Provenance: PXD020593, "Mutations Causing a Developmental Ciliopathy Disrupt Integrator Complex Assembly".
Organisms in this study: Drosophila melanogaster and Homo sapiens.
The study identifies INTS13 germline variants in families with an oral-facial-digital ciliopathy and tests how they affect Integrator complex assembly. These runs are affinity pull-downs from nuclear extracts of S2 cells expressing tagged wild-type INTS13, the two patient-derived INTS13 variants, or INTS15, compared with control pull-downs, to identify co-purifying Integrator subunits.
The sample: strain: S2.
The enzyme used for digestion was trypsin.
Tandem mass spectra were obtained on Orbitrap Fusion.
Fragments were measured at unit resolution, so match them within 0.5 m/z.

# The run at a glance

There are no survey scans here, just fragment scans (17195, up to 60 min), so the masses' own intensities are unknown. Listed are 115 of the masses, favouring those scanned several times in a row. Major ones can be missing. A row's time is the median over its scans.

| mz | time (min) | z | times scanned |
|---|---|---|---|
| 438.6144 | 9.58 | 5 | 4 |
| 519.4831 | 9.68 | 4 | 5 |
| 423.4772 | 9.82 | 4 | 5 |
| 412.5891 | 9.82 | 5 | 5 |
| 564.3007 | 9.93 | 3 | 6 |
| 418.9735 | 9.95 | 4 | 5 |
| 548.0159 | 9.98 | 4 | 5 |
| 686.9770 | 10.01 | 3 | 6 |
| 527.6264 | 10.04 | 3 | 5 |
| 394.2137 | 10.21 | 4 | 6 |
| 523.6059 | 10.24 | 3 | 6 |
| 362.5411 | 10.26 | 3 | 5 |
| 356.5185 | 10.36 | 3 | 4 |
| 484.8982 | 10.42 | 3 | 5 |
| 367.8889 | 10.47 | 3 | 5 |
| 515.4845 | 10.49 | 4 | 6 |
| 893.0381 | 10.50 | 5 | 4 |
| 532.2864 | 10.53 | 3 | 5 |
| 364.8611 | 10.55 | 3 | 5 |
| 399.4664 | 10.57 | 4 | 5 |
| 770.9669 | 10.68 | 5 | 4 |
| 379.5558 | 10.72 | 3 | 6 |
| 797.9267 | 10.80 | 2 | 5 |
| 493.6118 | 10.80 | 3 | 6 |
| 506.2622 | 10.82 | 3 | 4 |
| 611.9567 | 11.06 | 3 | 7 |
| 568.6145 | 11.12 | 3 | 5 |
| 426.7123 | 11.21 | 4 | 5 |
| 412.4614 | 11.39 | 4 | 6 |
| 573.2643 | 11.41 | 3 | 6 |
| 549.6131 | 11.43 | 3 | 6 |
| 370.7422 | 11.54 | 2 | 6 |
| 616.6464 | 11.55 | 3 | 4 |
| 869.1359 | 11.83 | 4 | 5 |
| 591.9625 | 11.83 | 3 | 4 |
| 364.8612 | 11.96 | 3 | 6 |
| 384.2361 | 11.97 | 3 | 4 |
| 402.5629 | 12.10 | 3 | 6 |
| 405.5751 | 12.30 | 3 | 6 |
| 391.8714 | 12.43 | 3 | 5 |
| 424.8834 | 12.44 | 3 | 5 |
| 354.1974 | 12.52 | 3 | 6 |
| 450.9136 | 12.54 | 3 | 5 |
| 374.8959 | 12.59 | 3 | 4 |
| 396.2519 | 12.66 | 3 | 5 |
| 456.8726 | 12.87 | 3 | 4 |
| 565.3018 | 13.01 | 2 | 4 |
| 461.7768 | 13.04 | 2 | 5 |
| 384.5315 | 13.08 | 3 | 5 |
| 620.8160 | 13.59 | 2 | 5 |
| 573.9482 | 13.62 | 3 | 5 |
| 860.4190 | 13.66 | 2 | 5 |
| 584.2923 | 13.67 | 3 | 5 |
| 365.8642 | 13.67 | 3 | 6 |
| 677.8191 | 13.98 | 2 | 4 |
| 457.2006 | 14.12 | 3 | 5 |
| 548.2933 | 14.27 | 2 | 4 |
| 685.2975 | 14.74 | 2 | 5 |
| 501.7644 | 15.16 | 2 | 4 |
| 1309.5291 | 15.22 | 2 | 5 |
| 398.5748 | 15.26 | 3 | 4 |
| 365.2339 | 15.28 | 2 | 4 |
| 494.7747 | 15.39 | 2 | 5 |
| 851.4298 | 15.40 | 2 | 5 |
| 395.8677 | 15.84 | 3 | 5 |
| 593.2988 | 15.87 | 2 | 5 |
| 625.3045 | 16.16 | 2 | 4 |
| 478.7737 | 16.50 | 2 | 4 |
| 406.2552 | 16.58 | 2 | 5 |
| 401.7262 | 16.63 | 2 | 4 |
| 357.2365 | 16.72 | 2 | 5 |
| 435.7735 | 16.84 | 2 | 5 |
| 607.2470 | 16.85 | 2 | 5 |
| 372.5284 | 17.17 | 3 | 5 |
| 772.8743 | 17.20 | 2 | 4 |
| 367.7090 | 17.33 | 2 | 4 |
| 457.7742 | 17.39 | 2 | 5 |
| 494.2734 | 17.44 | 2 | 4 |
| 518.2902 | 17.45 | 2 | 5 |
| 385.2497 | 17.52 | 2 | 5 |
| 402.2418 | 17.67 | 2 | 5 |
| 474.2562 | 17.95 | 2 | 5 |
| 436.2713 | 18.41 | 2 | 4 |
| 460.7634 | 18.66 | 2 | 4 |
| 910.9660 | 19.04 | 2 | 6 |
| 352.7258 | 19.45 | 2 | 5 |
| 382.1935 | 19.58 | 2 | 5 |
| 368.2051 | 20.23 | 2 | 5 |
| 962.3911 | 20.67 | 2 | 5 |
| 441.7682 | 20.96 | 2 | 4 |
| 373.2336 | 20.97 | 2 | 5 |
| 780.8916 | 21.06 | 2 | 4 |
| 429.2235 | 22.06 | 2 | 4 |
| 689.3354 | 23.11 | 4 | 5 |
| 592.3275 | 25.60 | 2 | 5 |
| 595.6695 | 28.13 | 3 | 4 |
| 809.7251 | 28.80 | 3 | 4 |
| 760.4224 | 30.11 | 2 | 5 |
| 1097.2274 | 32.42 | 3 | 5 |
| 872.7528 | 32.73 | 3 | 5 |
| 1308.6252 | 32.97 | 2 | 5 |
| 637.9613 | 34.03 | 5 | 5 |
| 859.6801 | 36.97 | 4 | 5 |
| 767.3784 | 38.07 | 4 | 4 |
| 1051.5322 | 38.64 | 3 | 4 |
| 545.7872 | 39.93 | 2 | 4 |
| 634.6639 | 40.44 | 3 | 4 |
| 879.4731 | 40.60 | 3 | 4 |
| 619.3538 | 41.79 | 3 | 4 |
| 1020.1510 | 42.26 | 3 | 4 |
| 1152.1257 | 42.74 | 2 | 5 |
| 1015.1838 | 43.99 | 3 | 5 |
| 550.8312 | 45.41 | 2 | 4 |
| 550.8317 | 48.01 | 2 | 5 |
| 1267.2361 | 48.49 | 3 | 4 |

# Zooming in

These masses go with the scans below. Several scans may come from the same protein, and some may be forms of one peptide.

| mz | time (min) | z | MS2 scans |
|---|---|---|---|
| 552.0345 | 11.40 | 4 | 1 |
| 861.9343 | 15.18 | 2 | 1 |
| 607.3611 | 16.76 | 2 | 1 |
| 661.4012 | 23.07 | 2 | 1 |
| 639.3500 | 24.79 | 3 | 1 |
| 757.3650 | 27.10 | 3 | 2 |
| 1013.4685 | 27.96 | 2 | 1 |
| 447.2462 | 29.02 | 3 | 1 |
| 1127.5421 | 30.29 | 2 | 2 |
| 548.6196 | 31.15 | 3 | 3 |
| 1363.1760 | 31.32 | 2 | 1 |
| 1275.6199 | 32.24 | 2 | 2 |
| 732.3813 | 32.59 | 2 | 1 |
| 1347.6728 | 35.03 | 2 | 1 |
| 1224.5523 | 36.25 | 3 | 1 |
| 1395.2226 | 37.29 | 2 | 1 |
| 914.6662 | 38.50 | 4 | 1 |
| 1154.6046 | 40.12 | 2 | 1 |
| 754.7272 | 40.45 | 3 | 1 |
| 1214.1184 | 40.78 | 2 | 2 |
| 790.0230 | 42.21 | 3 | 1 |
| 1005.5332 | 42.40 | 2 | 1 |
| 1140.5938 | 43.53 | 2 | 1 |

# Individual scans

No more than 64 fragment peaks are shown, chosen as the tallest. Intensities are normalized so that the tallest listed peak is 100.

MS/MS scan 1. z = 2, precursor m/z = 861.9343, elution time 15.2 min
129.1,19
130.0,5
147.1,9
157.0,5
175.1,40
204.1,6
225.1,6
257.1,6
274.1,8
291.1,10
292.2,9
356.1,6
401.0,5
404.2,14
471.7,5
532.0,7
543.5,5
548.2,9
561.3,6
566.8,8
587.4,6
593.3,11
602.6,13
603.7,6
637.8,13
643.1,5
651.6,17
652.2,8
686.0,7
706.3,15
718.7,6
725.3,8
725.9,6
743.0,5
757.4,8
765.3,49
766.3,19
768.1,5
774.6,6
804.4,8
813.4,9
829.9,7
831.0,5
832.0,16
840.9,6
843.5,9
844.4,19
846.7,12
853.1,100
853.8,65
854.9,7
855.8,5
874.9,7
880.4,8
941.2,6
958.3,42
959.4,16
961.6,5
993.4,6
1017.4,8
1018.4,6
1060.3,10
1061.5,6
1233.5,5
Ion assignments: 129.1 a1, 157.0 y1-H2O, 175.1 y1, 257.1 y2-NH3, 274.1 y2, 404.2 y3-NH3, 566.8 b10 2+, 706.3 b6, 765.3 y7, 766.3 y7 M+1, 843.5 b7, 853.1 p-H2O 2+, 853.8 p-NH3 2+, 880.4 y8, 958.3 b8, 959.4 b8 M+1, 1233.5 y11
Proposed sequence: RLGYSEHDSSAVFVR
How sure: 99%

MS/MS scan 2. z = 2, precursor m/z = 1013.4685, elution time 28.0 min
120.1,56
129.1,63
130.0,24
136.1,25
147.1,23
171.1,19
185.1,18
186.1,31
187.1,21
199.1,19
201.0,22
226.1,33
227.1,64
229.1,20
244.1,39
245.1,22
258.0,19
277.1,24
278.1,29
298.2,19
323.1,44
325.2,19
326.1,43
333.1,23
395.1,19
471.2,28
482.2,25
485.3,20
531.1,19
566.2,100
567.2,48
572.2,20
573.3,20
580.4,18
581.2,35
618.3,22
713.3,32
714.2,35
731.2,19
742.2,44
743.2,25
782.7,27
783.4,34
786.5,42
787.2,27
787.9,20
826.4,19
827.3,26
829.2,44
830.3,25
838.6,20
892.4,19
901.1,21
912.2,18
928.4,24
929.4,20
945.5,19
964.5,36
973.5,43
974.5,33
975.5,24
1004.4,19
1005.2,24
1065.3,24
Ion assignments: 120.1 imm. F, 129.1 y1-H2O, 136.1 imm. Y, 147.1 y1, 186.1 b3, 278.1 y2, 333.1 b4, 618.3 b7, 713.3 b8-H2O, 731.2 b8, 742.2 y6, 743.2 y6 M+1, 829.2 y7, 830.3 y7 M+1, 928.4 y8, 1004.4 p-H2O 2+, 1065.3 y9
Proposed sequence: GGAFEGVIDDHVSPFGYMK
How sure: 99%

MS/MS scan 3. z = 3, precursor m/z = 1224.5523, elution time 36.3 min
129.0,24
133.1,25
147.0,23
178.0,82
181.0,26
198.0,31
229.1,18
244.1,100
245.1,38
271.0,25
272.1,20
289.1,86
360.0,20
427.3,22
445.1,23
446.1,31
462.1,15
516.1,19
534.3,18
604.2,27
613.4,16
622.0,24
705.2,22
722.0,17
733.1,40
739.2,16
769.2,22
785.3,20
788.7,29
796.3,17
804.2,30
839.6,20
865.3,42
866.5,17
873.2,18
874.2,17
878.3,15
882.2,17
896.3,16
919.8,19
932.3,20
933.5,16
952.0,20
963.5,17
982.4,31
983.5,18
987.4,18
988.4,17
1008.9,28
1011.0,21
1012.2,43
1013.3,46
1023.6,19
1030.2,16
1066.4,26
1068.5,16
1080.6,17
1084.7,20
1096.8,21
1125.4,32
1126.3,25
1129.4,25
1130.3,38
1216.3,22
Ion assignments: 129.0 y1-H2O, 147.0 y1, 244.1 y2, 271.0 b2-H2O, 289.1 b2, 446.1 y4, 516.1 b4-NH3, 604.2 b5, 705.2 y6, 733.1 b6, 804.2 b7, 865.3 y7, 866.5 y7 M+1, 932.3 b9 or b17 2+, 982.4 b18 2+, 1012.2 y8, 1023.6 y28 3+, 1084.7 y19 2+, 1125.4 y9, 1126.3 y9 M+1
Proposed sequence: C(cam)QPFAEAGAEVKDTPM(ox)DVVEAADVIFC(cam)C(cam)VSDPK
How sure: 90%

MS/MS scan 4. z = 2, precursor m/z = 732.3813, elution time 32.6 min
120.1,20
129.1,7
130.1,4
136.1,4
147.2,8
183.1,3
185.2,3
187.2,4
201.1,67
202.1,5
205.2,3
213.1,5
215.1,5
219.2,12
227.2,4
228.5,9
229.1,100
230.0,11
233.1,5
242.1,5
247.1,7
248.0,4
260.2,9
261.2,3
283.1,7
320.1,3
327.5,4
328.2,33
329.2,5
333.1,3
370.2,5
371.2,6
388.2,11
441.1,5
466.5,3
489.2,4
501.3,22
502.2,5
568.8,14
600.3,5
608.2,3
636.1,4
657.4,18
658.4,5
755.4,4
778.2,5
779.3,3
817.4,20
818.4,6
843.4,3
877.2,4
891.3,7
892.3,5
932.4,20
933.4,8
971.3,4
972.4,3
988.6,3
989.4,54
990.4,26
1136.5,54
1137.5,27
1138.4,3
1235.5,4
Ion assignments: 120.1 imm. F, 129.1 y1-H2O, 147.2 y1, 201.1 a2, 229.1 b2, 242.1 y2-H2O, 260.2 y2, 328.2 b3, 370.2 y3-H2O, 371.2 y3-NH3, 388.2 y3, 501.3 y4, 502.2 y4 M+1, 568.8 y10 2+, 600.3 y5, 657.4 y6, 658.4 y6 M+1, 817.4 y7, 818.4 y7 M+1, 932.4 y8, 933.4 y8 M+1, 989.4 y9, 990.4 y9 M+1, 1136.5 y10, 1137.5 y10 M+1, 1235.5 y11
Proposed sequence: DLVFGN(deam)C(cam)GVLQLK
How sure: 98%

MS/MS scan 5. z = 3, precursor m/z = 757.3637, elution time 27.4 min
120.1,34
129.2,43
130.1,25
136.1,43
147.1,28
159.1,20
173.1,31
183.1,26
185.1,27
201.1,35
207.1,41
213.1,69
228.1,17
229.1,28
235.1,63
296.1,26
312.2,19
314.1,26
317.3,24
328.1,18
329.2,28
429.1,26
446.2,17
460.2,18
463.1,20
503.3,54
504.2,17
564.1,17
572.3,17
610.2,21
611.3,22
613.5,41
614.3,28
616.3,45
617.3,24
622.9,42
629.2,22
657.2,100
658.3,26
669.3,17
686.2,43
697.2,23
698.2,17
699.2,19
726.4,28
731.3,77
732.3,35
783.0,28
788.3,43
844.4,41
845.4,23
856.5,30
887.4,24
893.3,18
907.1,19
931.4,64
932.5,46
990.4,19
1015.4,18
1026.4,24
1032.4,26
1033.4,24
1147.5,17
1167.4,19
Ion assignments: 136.1 imm. Y, 147.1 y1, 159.1 y3 2+, 207.1 a2, 235.1 b2, 317.3 y3, 429.1 y4-NH3, 446.2 y4, 463.1 b4, 503.3 y5, 504.2 y5 M+1, 610.2 b5, 616.3 y6, 617.3 y6 M+1, 622.9 y12 2+, 697.2 b6, 731.3 y7, 732.3 y7 M+1, 844.4 y8, 845.4 y8 M+1, 893.3 b8-H2O, 931.4 y9, 932.5 y9 M+1, 1026.4 b9, 1032.4 y10, 1147.5 y11
Proposed sequence: AYVEM(ox)STIDPDTSLDIGEGIK
How sure: 99%

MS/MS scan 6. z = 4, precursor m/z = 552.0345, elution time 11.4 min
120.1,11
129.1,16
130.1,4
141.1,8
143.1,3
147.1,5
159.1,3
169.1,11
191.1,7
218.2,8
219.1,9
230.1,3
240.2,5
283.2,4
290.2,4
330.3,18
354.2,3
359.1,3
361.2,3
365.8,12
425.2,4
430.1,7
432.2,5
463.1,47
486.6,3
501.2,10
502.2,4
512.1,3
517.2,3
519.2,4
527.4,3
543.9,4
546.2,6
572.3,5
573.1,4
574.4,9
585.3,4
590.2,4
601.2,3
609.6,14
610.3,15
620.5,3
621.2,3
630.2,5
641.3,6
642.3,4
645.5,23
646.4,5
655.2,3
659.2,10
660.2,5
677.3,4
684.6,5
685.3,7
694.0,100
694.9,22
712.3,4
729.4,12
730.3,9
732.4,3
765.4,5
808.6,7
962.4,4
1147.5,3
Ion assignments: 120.1 imm. F, 129.1 y1-H2O, 147.1 y1, 191.1 a2, 218.2 y2, 219.1 b2, 290.2 b3, 330.3 y3-NH3 or b8-H2O 2+, 361.2 b4, 432.2 b5, 463.1 y14 3+, 501.2 b6-H2O, 502.2 b6-H2O M+1, 519.2 b6, 572.3 b7-H2O, 574.4 y11 2+, 590.2 b7, 609.6 y12 2+ or y20-H2O 3+, 645.5 y13 2+, 659.2 b8-H2O, 660.2 b8-H2O M+1, 677.3 b8, 694.0 y14 2+, 729.4 y15 2+, 732.4 y6, 808.6 y17 2+, 962.4 y8, 1147.5 y11
Proposed sequence: FAAAASASAAPAAGGATEKKEEAK
How sure: 99%

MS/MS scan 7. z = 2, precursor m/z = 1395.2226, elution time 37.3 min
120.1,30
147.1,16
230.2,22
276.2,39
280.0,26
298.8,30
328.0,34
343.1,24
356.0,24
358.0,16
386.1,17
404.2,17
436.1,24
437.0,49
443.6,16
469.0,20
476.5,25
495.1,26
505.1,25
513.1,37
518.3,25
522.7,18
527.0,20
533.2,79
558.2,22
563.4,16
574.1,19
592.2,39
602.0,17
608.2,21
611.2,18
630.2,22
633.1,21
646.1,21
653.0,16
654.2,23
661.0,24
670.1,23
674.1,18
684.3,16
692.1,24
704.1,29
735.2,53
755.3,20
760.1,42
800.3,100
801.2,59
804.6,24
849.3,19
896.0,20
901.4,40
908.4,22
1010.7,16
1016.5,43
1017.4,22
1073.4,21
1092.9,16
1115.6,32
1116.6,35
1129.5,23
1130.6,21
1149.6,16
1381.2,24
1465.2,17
Ion assignments: 147.1 y1, 276.2 y2 or b2, 436.1 b3, 495.1 a4, 505.1 b4-H2O, 533.2 y5, 592.2 b5-H2O, 692.1 b6-NH3, 800.3 y8, 801.2 y8 M+1, 849.3 b8-H2O, 901.4 y9, 1016.5 y10, 1017.4 y10 M+1, 1115.6 y11
Proposed sequence: FQC(cam)SSVASPVLNAISIVDTPGILSGEK
How sure: 90%

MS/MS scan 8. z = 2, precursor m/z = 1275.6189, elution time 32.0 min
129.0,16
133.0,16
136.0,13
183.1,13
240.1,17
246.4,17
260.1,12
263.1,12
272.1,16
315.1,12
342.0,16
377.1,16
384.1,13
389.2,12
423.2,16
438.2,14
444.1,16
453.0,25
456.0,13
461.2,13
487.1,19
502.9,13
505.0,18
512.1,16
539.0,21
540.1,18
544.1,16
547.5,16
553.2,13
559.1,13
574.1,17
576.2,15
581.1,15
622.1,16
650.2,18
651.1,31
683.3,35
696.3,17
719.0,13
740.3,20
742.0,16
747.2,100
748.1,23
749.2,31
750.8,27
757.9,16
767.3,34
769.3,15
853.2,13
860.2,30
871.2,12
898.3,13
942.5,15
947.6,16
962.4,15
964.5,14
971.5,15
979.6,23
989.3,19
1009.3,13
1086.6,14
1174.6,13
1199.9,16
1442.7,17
Ion assignments: 129.0 y1-H2O, 136.0 imm. Y, 263.1 b2, 423.2 b3, 576.2 y5-NH3, 650.2 y6, 747.2 y7, 748.1 y7 M+1, 749.2 b6-H2O, 767.3 b6, 860.2 y8, 1442.7 y14
Proposed sequence: VYC(cam)ESQPMLPLGLSDIPGEAM(ox)VK
How sure: 90%

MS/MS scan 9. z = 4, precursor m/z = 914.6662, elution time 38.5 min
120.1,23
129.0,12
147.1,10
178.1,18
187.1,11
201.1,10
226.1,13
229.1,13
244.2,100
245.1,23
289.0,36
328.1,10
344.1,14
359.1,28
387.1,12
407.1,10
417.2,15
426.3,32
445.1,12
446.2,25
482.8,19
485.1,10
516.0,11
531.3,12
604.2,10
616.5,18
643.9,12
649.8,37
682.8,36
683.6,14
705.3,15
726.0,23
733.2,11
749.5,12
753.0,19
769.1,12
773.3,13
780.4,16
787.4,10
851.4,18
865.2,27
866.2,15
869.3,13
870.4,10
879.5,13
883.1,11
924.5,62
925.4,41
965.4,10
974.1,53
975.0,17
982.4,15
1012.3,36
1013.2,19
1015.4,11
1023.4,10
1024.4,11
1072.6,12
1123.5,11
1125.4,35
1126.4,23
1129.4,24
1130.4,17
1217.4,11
Against scan 3, this peptide measures about 16.00 Da lighter. Recurring here: scan 3's b6, y1, y2, y4, y6, y7, y8 and y9. Shifted by that mass, divided by the ion's charge: that scan's b18 2+ to 974.1.
Ion assignments: 120.1 imm. F, 129.0 y1-H2O, 147.1 y1, 226.1 y2-H2O, 244.2 y2, 289.0 b2, 359.1 y3, 446.2 y4, 604.2 b5, 705.3 y6, 733.2 b6, 753.0 b14 2+, 865.2 y7, 866.2 y7 M+1, 924.5 b17 2+, 974.1 b18 2+, 1012.3 y8, 1013.2 y8 M+1, 1023.4 b19 2+, 1123.5 b21 2+ or y31 3+, 1125.4 y9, 1126.4 y9 M+1
Proposed sequence: C(cam)QPFAEAGAEVKDTPMDVVEAADVIFC(cam)C(cam)VSDPK
How sure: 99%

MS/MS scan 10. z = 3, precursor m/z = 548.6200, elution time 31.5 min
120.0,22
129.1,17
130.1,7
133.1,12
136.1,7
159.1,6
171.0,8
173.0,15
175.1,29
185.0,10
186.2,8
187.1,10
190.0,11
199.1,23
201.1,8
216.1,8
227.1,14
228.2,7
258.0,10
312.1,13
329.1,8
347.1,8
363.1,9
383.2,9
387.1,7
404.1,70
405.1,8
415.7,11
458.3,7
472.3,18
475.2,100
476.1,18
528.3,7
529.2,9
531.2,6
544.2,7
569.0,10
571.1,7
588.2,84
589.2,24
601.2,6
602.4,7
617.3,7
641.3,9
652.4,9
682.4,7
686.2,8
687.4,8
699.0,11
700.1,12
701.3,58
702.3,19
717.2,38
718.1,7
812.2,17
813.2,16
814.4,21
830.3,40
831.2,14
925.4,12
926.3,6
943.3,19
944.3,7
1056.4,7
Ion assignments: 175.1 y1, 258.0 b2, 312.1 b3-NH3, 329.1 b3, 347.1 y3, 387.1 y4-NH3, 404.1 y4, 405.1 y4 M+1, 415.7 b8 2+, 472.3 b9 2+, 475.2 y5, 476.1 y5 M+1, 529.2 b5 or b10 2+, 588.2 y6, 589.2 y6 M+1, 701.3 y7, 702.3 y7 M+1, 717.2 b7, 718.1 b7 M+1, 812.2 b8-H2O, 814.4 y8, 830.3 b8, 831.2 b8 M+1, 925.4 b9-H2O, 943.3 b9, 944.3 b9 M+1, 1056.4 b10
Proposed sequence: QEAAEGMLIILAGGDR
How sure: 99%

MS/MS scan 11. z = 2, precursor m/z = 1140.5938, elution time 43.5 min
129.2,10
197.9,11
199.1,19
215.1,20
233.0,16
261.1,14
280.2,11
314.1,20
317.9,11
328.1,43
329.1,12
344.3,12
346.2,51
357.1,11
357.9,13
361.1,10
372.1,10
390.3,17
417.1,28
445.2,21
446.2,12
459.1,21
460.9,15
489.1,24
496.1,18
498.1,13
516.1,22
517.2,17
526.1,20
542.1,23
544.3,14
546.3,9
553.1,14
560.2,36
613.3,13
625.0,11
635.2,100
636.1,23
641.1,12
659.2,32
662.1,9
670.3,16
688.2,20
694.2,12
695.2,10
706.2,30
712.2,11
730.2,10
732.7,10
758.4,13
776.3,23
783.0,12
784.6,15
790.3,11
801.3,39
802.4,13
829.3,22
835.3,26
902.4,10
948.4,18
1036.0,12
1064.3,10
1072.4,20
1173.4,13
Ion assignments: 215.1 b2, 314.1 b3, 357.1 y3-H2O, 635.2 y5, 636.1 y5 M+1, 659.2 b6, 688.2 y6-H2O, 706.2 y6, 730.2 a7, 758.4 b7, 801.3 a8, 829.3 b8, 835.3 y7, 948.4 y8, 1173.4 y10-H2O
Proposed sequence: VDVPTFVAFLQDLEAPYEVK
How sure: 90%

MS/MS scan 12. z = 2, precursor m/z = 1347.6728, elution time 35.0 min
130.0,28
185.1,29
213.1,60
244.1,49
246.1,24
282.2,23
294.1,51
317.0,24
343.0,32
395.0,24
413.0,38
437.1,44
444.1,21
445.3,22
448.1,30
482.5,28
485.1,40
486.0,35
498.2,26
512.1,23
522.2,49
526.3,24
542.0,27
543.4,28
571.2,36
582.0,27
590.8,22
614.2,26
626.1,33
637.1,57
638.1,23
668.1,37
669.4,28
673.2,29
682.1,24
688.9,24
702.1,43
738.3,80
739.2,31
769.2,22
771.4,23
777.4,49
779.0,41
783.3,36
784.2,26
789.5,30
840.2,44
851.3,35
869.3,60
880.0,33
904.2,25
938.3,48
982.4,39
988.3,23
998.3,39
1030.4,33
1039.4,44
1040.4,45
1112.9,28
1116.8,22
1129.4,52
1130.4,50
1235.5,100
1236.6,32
Ion assignments: 130.0 y1-NH3, 185.1 a2, 213.1 b2, 294.1 y2, 522.2 y4, 543.4 a5, 571.2 b5, 614.2 a6, 637.1 y5, 638.1 y5 M+1, 738.3 y6, 739.2 y6 M+1, 771.4 b7, 851.3 y7, 938.3 y8, 998.3 b9, 1039.4 y9, 1235.5 y11, 1236.6 y11 M+1
Proposed sequence: LVLNMAENLDQSMPVTSITN(deam)EVFK
How sure: 98%

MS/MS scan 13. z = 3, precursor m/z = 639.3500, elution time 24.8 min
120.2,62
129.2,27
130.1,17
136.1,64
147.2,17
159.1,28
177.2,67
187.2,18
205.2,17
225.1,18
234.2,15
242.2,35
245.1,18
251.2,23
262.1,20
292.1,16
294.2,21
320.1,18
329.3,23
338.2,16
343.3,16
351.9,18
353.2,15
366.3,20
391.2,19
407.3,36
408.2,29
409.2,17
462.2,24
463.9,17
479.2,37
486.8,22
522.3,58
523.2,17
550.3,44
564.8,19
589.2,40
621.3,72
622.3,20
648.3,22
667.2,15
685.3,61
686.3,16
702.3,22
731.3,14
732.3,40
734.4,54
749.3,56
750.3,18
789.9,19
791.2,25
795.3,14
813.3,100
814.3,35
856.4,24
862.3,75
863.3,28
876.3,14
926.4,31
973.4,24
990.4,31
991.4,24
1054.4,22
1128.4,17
Ion assignments: 120.2 imm. F, 136.1 imm. Y, 147.2 y1, 251.2 b2, 294.2 y2, 320.1 b3-H2O, 338.2 b3, 343.3 b6 2+, 407.3 b7 2+, 408.2 y3, 463.9 b8 2+, 479.2 y4, 522.3 b5, 523.2 b5 M+1, 550.3 y5, 621.3 y6, 622.3 y6 M+1, 648.3 b11 2+, 667.2 b6-H2O, 685.3 b6, 686.3 b6 M+1, 731.3 y7-H2O, 732.3 y7-NH3, 749.3 y7, 750.3 y7 M+1, 789.9 y14 2+, 795.3 b7-H2O, 813.3 b7, 814.3 b7 M+1, 862.3 y8, 863.3 y8 M+1, 926.4 b8, 973.4 y9-NH3, 990.4 y9, 991.4 y9 M+1, 1054.4 b9
Proposed sequence: IHSLAYQIQLQAAANFK
How sure: 99%

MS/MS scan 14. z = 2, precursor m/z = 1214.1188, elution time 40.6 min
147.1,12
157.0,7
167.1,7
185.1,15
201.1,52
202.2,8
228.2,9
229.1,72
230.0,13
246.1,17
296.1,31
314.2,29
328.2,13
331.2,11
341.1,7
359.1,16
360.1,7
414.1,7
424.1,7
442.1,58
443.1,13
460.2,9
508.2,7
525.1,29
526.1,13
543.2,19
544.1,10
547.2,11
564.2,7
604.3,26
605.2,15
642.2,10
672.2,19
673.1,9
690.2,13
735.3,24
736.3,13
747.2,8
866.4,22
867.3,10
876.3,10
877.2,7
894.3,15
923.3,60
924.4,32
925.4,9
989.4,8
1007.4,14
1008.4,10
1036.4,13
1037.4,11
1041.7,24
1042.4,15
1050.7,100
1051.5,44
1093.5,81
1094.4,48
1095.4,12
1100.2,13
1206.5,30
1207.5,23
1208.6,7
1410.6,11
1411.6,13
Ion assignments: 147.1 y1, 201.1 a2, 229.1 b2, 246.1 y2, 328.2 b3, 341.1 y3-H2O, 359.1 y3, 460.2 y4, 547.2 y5 or y11 2+, 604.3 y6, 735.3 y7, 736.3 y7 M+1, 866.4 y8, 867.3 y8 M+1, 923.3 y9, 924.4 y9 M+1, 989.4 a9, 1036.4 y10, 1037.4 y10 M+1, 1050.7 y20 2+, 1093.5 y11, 1094.4 y11 M+1, 1100.2 y21 2+, 1206.5 y12, 1207.5 y12 M+1, 1410.6 y14
Proposed sequence: DIVPSEQTFGFLGLGMMGSTIVK
How sure: 99%

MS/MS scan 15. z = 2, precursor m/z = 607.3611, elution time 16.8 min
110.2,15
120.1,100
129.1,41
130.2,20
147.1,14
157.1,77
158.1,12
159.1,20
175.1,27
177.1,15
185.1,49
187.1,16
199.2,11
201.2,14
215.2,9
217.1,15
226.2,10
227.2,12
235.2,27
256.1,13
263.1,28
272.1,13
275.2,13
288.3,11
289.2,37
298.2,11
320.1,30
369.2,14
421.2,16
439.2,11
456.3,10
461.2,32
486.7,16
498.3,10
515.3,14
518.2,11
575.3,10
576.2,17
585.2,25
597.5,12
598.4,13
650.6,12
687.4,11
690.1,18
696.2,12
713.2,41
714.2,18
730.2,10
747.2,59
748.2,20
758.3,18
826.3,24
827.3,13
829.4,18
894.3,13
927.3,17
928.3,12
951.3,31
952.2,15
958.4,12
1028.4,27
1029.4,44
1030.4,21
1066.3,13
Ion assignments: 129.1 y1-H2O, 147.1 y1, 157.1 a2, 185.1 b2, 256.1 b3, 275.2 y2, 456.3 b5, 515.3 y10 2+, 598.4 p-H2O 2+, 687.4 y6, 758.3 y7, 829.4 y8, 958.4 y9, 1029.4 y10, 1030.4 y10 M+1
Proposed sequence: AIAEAALAEVKK
How sure: 99%

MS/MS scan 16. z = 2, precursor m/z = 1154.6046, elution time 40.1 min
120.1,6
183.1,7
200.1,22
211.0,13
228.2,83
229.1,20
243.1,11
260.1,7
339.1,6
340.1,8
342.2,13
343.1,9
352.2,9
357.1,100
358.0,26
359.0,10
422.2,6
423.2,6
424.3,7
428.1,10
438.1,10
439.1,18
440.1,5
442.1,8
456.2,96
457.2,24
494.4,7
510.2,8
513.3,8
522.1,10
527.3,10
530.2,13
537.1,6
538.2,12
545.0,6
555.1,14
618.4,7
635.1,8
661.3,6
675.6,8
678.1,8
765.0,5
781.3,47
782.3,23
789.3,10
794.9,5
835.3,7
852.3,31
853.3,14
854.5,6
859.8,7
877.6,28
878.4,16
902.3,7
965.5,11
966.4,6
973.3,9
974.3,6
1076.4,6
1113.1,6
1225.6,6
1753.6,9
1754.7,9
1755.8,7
Ion assignments: 120.1 imm. F, 200.1 a2, 211.0 b2-NH3, 228.2 b2, 243.1 y2-NH3, 260.1 y2, 339.1 b3-H2O, 340.1 b3-NH3, 357.1 b3, 358.0 b3 M+1, 423.2 y3, 428.1 a4, 438.1 b4-H2O, 439.1 b4-NH3, 440.1 b4-NH3 M+1, 456.2 b4, 457.2 b4 M+1, 527.3 a5, 538.2 b5-NH3, 555.1 b5, 635.1 b6-NH3, 661.3 y11-H2O 2+, 781.3 y6, 782.3 y6 M+1, 835.3 y7-NH3, 852.3 y7, 853.3 y7 M+1, 877.6 y15 2+, 965.5 y8, 966.4 y8 M+1
Proposed sequence: NLEVVPLFGDMQIAPFNYIK
How sure: 99%

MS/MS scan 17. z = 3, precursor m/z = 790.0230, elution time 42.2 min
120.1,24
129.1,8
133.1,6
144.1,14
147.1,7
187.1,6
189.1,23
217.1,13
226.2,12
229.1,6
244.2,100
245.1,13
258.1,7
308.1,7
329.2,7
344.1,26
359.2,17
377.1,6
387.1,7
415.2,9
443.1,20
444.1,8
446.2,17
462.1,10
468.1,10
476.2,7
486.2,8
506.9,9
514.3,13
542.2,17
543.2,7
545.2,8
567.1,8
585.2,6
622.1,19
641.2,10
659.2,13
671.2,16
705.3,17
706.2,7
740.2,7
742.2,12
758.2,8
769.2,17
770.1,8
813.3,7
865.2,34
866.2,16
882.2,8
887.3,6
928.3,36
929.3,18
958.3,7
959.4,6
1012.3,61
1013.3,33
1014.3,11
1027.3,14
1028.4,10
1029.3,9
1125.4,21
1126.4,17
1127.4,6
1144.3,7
Compared with scan 9, this peptide measures about 1287.59 Da lighter. Shared peaks include scan 9's y1, y2, y3, y4, y6, y7, y8 and y9.
Ion assignments: 120.1 imm. F, 129.1 y1-H2O, 147.1 y1, 189.1 a2, 217.1 b2, 226.2 y2-H2O, 244.2 y2, 359.2 y3, 446.2 y4, 542.2 b5-H2O, 543.2 b5-H2O M+1, 545.2 y5, 622.1 b12 2+, 641.2 b6-H2O, 659.2 b6, 705.3 y6, 706.2 y6 M+1, 740.2 b7-H2O, 758.2 b7, 865.2 y7, 866.2 y7 M+1, 887.3 b8, 958.3 b9, 1012.3 y8, 1013.3 y8 M+1, 1125.4 y9, 1126.4 y9 M+1, 1144.3 b11
Proposed sequence: DTPMDVVEAADVIFC(cam)C(cam)VSDPK
How sure: 99%

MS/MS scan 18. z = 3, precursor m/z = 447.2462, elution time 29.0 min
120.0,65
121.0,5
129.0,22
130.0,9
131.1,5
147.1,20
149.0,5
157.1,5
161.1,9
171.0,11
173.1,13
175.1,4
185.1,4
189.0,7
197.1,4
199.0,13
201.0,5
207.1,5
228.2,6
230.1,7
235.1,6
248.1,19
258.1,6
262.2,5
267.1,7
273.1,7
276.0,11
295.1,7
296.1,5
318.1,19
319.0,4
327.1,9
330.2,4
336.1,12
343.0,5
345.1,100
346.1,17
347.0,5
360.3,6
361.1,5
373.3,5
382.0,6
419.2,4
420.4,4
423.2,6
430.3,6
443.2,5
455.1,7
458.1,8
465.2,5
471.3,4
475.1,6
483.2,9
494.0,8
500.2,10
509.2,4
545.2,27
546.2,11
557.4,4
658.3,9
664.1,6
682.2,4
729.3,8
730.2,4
Ion assignments: 120.0 imm. F, 129.0 y1-H2O, 147.1 y1, 161.1 a2, 171.0 b2-H2O, 173.1 y3 2+, 189.0 b2, 248.1 y2, 318.1 b3-H2O, 327.1 y3-H2O, 336.1 b3, 345.1 y3, 458.1 y4, 465.2 b4-H2O, 483.2 b4, 545.2 y5, 546.2 y5 M+1, 658.3 y6, 682.2 b6, 729.3 y7, 730.2 y7 M+1
Proposed sequence: TSFFQALSIPTK
How sure: 99%

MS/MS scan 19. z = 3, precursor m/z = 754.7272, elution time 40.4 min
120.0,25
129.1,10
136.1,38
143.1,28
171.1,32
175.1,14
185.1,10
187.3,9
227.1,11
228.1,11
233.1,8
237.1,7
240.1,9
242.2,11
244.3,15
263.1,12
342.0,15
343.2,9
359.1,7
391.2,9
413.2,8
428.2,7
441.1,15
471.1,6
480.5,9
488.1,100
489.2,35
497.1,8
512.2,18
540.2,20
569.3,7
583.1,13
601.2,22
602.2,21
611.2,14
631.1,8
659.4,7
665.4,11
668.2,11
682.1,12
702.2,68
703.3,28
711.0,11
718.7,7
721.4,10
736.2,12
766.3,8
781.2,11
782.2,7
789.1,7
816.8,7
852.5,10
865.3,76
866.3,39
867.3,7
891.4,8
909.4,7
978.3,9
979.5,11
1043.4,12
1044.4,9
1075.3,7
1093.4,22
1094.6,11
Ion assignments: 120.0 imm. F, 136.1 imm. Y, 171.1 b2, 175.1 y1, 242.2 b3, 391.2 y3, 471.1 y4-NH3, 488.1 y4, 489.2 y4 M+1, 512.2 b11 2+, 583.1 b6, 601.2 y5, 668.2 y11-H2O 2+, 682.1 b7, 702.2 y6, 703.3 y6 M+1, 781.2 b8, 782.2 b8 M+1, 865.3 y7, 866.3 y7 M+1, 891.4 b10-H2O, 909.4 b10, 978.3 y8, 1075.3 y9-H2O, 1093.4 y9
Proposed sequence: GIAPEDVVAGLFDIYTIPSER
How sure: 99%

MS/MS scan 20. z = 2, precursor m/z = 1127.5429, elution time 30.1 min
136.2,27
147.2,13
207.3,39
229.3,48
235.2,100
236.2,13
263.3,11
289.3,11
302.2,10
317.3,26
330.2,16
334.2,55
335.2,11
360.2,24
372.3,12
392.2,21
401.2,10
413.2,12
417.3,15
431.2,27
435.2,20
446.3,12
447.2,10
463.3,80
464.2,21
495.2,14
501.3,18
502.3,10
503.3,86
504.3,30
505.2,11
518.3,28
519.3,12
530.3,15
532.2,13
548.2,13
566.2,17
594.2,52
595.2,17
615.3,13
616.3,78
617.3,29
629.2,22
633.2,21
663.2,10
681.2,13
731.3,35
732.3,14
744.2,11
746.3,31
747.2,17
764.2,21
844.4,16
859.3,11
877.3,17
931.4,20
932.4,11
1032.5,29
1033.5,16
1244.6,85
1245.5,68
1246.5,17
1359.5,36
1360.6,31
Relative to scan 5, the neutral mass is about 16.00 Da lighter. Shared peaks include that scan's y3, y4, y5, y6, y7, y8, y9 and y10. Shifted by that mass: scan 5's b5 to 594.2, b6 to 681.2.
Ion assignments: 136.2 imm. Y, 147.2 y1, 207.3 a2, 235.2 b2, 317.3 y3, 334.2 b3, 435.2 a4, 446.3 y4, 463.3 b4, 464.2 b4 M+1, 503.3 y5, 504.3 y5 M+1, 566.2 a5, 594.2 b5, 595.2 b5 M+1, 616.3 y6, 617.3 y6 M+1, 663.2 b6-H2O, 681.2 b6, 731.3 y7, 732.3 y7 M+1, 764.2 b7-H2O, 844.4 y8, 877.3 b8-H2O, 931.4 y9, 932.4 y9 M+1, 1032.5 y10, 1033.5 y10 M+1, 1244.6 y12, 1245.5 y12 M+1, 1359.5 y13, 1360.6 y13 M+1
Proposed sequence: AYVEMSTIDPDTSLDIGEGIK
How sure: 99%

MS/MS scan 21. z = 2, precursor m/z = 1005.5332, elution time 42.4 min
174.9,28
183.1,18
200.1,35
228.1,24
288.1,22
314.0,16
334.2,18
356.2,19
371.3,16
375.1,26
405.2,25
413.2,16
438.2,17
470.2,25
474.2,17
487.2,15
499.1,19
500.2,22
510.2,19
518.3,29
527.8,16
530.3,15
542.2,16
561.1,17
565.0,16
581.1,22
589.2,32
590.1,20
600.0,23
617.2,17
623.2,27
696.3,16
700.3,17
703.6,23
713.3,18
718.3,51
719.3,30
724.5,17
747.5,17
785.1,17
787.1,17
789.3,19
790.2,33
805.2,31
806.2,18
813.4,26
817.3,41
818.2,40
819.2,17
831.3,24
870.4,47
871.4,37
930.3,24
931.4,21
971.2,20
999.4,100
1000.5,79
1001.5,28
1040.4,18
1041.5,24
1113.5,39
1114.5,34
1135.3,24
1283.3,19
Ion assignments: 200.1 a2, 228.1 b2, 375.1 b3, 474.2 y4, 813.4 y7, 870.4 y8, 1040.4 y10, 1041.5 b9
Proposed sequence: NIFTYMEAAVGPLELLTK
How sure: 90%

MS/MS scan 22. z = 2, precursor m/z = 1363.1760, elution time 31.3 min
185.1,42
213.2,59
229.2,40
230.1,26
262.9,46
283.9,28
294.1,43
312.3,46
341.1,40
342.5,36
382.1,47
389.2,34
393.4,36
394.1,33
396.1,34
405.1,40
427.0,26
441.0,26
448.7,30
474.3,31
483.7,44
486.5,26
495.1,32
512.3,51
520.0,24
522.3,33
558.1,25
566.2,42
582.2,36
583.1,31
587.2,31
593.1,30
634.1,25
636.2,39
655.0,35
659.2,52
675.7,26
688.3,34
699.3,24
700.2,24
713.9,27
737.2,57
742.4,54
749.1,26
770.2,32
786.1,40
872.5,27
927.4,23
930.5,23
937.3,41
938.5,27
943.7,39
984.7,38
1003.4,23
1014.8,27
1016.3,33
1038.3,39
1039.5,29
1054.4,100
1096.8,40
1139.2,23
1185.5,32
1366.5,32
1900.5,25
Relative to scan 12, this peptide measures about 31.01 Da heavier. Shared peaks include that scan's b2, y2 and y4.
Ion assignments: 185.1 a2, 213.2 b2, 294.1 y2, 393.4 y3, 522.3 y4, 587.2 b5, 636.2 y5, 737.2 y6, 770.2 b7-NH3, 937.3 y8, 1038.3 y9, 1039.5 y9 M+1
Proposed sequence: LVLNM(ox)AENLDQSM(ox)PVTSITNEVFK
How sure: 90%

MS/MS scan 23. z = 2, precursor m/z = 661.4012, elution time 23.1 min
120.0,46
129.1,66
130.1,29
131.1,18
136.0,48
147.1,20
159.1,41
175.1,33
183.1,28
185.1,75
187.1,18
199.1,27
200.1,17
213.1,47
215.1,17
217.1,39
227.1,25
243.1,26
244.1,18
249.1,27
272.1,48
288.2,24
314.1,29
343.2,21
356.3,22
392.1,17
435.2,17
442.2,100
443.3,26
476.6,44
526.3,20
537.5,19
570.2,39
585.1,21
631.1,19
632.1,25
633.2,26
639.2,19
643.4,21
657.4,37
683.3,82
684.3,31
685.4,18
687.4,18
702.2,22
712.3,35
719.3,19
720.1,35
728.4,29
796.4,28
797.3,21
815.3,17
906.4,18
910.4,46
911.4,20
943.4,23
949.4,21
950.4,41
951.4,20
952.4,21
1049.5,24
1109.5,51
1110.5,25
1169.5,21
Ion assignments: 175.1 y1, 185.1 a2, 213.1 b2, 288.2 y2, 442.2 y4, 443.3 y4 M+1, 526.3 b5, 570.2 y5, 639.2 b6, 683.3 y6, 684.3 y6 M+1, 796.4 y7, 910.4 y8, 911.4 y8 M+1, 1109.5 y10, 1110.5 y10 M+1
Proposed sequence: IVAQNILQPGLR
How sure: 99%

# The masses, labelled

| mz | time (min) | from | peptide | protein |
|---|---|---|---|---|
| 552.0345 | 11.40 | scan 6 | FAAAASASAAPAAGGATEKKEEAK | RpLP0 |
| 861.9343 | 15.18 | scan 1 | RLGYSEHDSSAVFVR | Ndf |
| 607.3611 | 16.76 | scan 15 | AIAEAALAEVKK | CaBP1 |
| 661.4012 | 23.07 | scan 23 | IVAQNILQPGLR | Sister chromatid cohesion protein DCC1 (Q4V3Z5) |
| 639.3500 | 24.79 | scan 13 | IHSLAYQIQLQAAANFK | CkIIbeta |
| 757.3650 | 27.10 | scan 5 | AYVEM(ox)STIDPDTSLDIGEGIK | Ndf |
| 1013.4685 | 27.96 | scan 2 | GGAFEGVIDDHVSPFGYMK | Past1 |
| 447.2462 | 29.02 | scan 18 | TSFFQALSIPTK | RpLP0 |
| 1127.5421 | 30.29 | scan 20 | AYVEMSTIDPDTSLDIGEGIK | Ndf |
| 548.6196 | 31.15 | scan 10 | QEAAEGMLIILAGGDR | Ndf |
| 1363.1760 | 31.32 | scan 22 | LVLNM(ox)AENLDQSM(ox)PVTSITNEVFK | Ndf |
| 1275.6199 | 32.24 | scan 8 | VYC(cam)ESQPMLPLGLSDIPGEAM(ox)VK | CkIIbeta |
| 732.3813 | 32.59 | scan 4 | DLVFGN(deam)C(cam)GVLQLK | Ndf |
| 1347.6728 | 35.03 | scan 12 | LVLNMAENLDQSMPVTSITN(deam)EVFK | Ndf |
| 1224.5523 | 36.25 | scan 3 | C(cam)QPFAEAGAEVKDTPM(ox)DVVEAADVIFC(cam)C(cam)VSDPK | Ndf |
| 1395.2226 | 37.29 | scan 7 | FQC(cam)SSVASPVLNAISIVDTPGILSGEK | Past1 |
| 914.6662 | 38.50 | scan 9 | C(cam)QPFAEAGAEVKDTPMDVVEAADVIFC(cam)C(cam)VSDPK | Ndf |
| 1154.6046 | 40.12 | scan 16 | NLEVVPLFGDMQIAPFNYIK | Cyfip |
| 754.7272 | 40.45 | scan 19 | GIAPEDVVAGLFDIYTIPSER | Sister chromatid cohesion protein DCC1 (Q4V3Z5) |
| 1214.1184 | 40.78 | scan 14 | DIVPSEQTFGFLGLGMMGSTIVK | Ndf |
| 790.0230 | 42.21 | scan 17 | DTPMDVVEAADVIFC(cam)C(cam)VSDPK | Ndf |
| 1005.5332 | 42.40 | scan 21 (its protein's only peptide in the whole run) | NIFTYMEAAVGPLELLTK | Lsm11 (rests on one peptide) |
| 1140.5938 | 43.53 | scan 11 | VDVPTFVAFLQDLEAPYEVK | Gyf |

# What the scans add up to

- Scans 1, 3, 4, 5, 9, 10, 12, 14, 17, 20 and 22: 8 peptides of Cytokine-like nuclear factor N-PAC (Ndf, Q8T079). These scans cover residues 310-332, 351-383, 387-399, 405-425, 441-456, 558-581 and 585-599 of its 602 residues.
- Scans 2 and 7: 2 peptides of AT21416p (Past1, Q8T8W3). These scans cover residues 139-165 and 415-433 of its 540 residues.
- Scans 6 and 18: 2 peptides of Large ribosomal subunit protein uL10 (RpLP0, P19889). These scans cover residues 135-146 and 275-298 of its 317 residues.
- Scans 8 and 13: 2 peptides of Casein kinase II subunit beta (CkIIbeta, P08182). These scans cover residues 112-134 and 192-208 of its 235 residues.
- Scans 19 and 23: 2 peptides of Sister chromatid cohesion protein DCC1 (Dmel\CG11788, Q4V3Z5). These scans cover residues 271-291 and 306-317 of its 425 residues.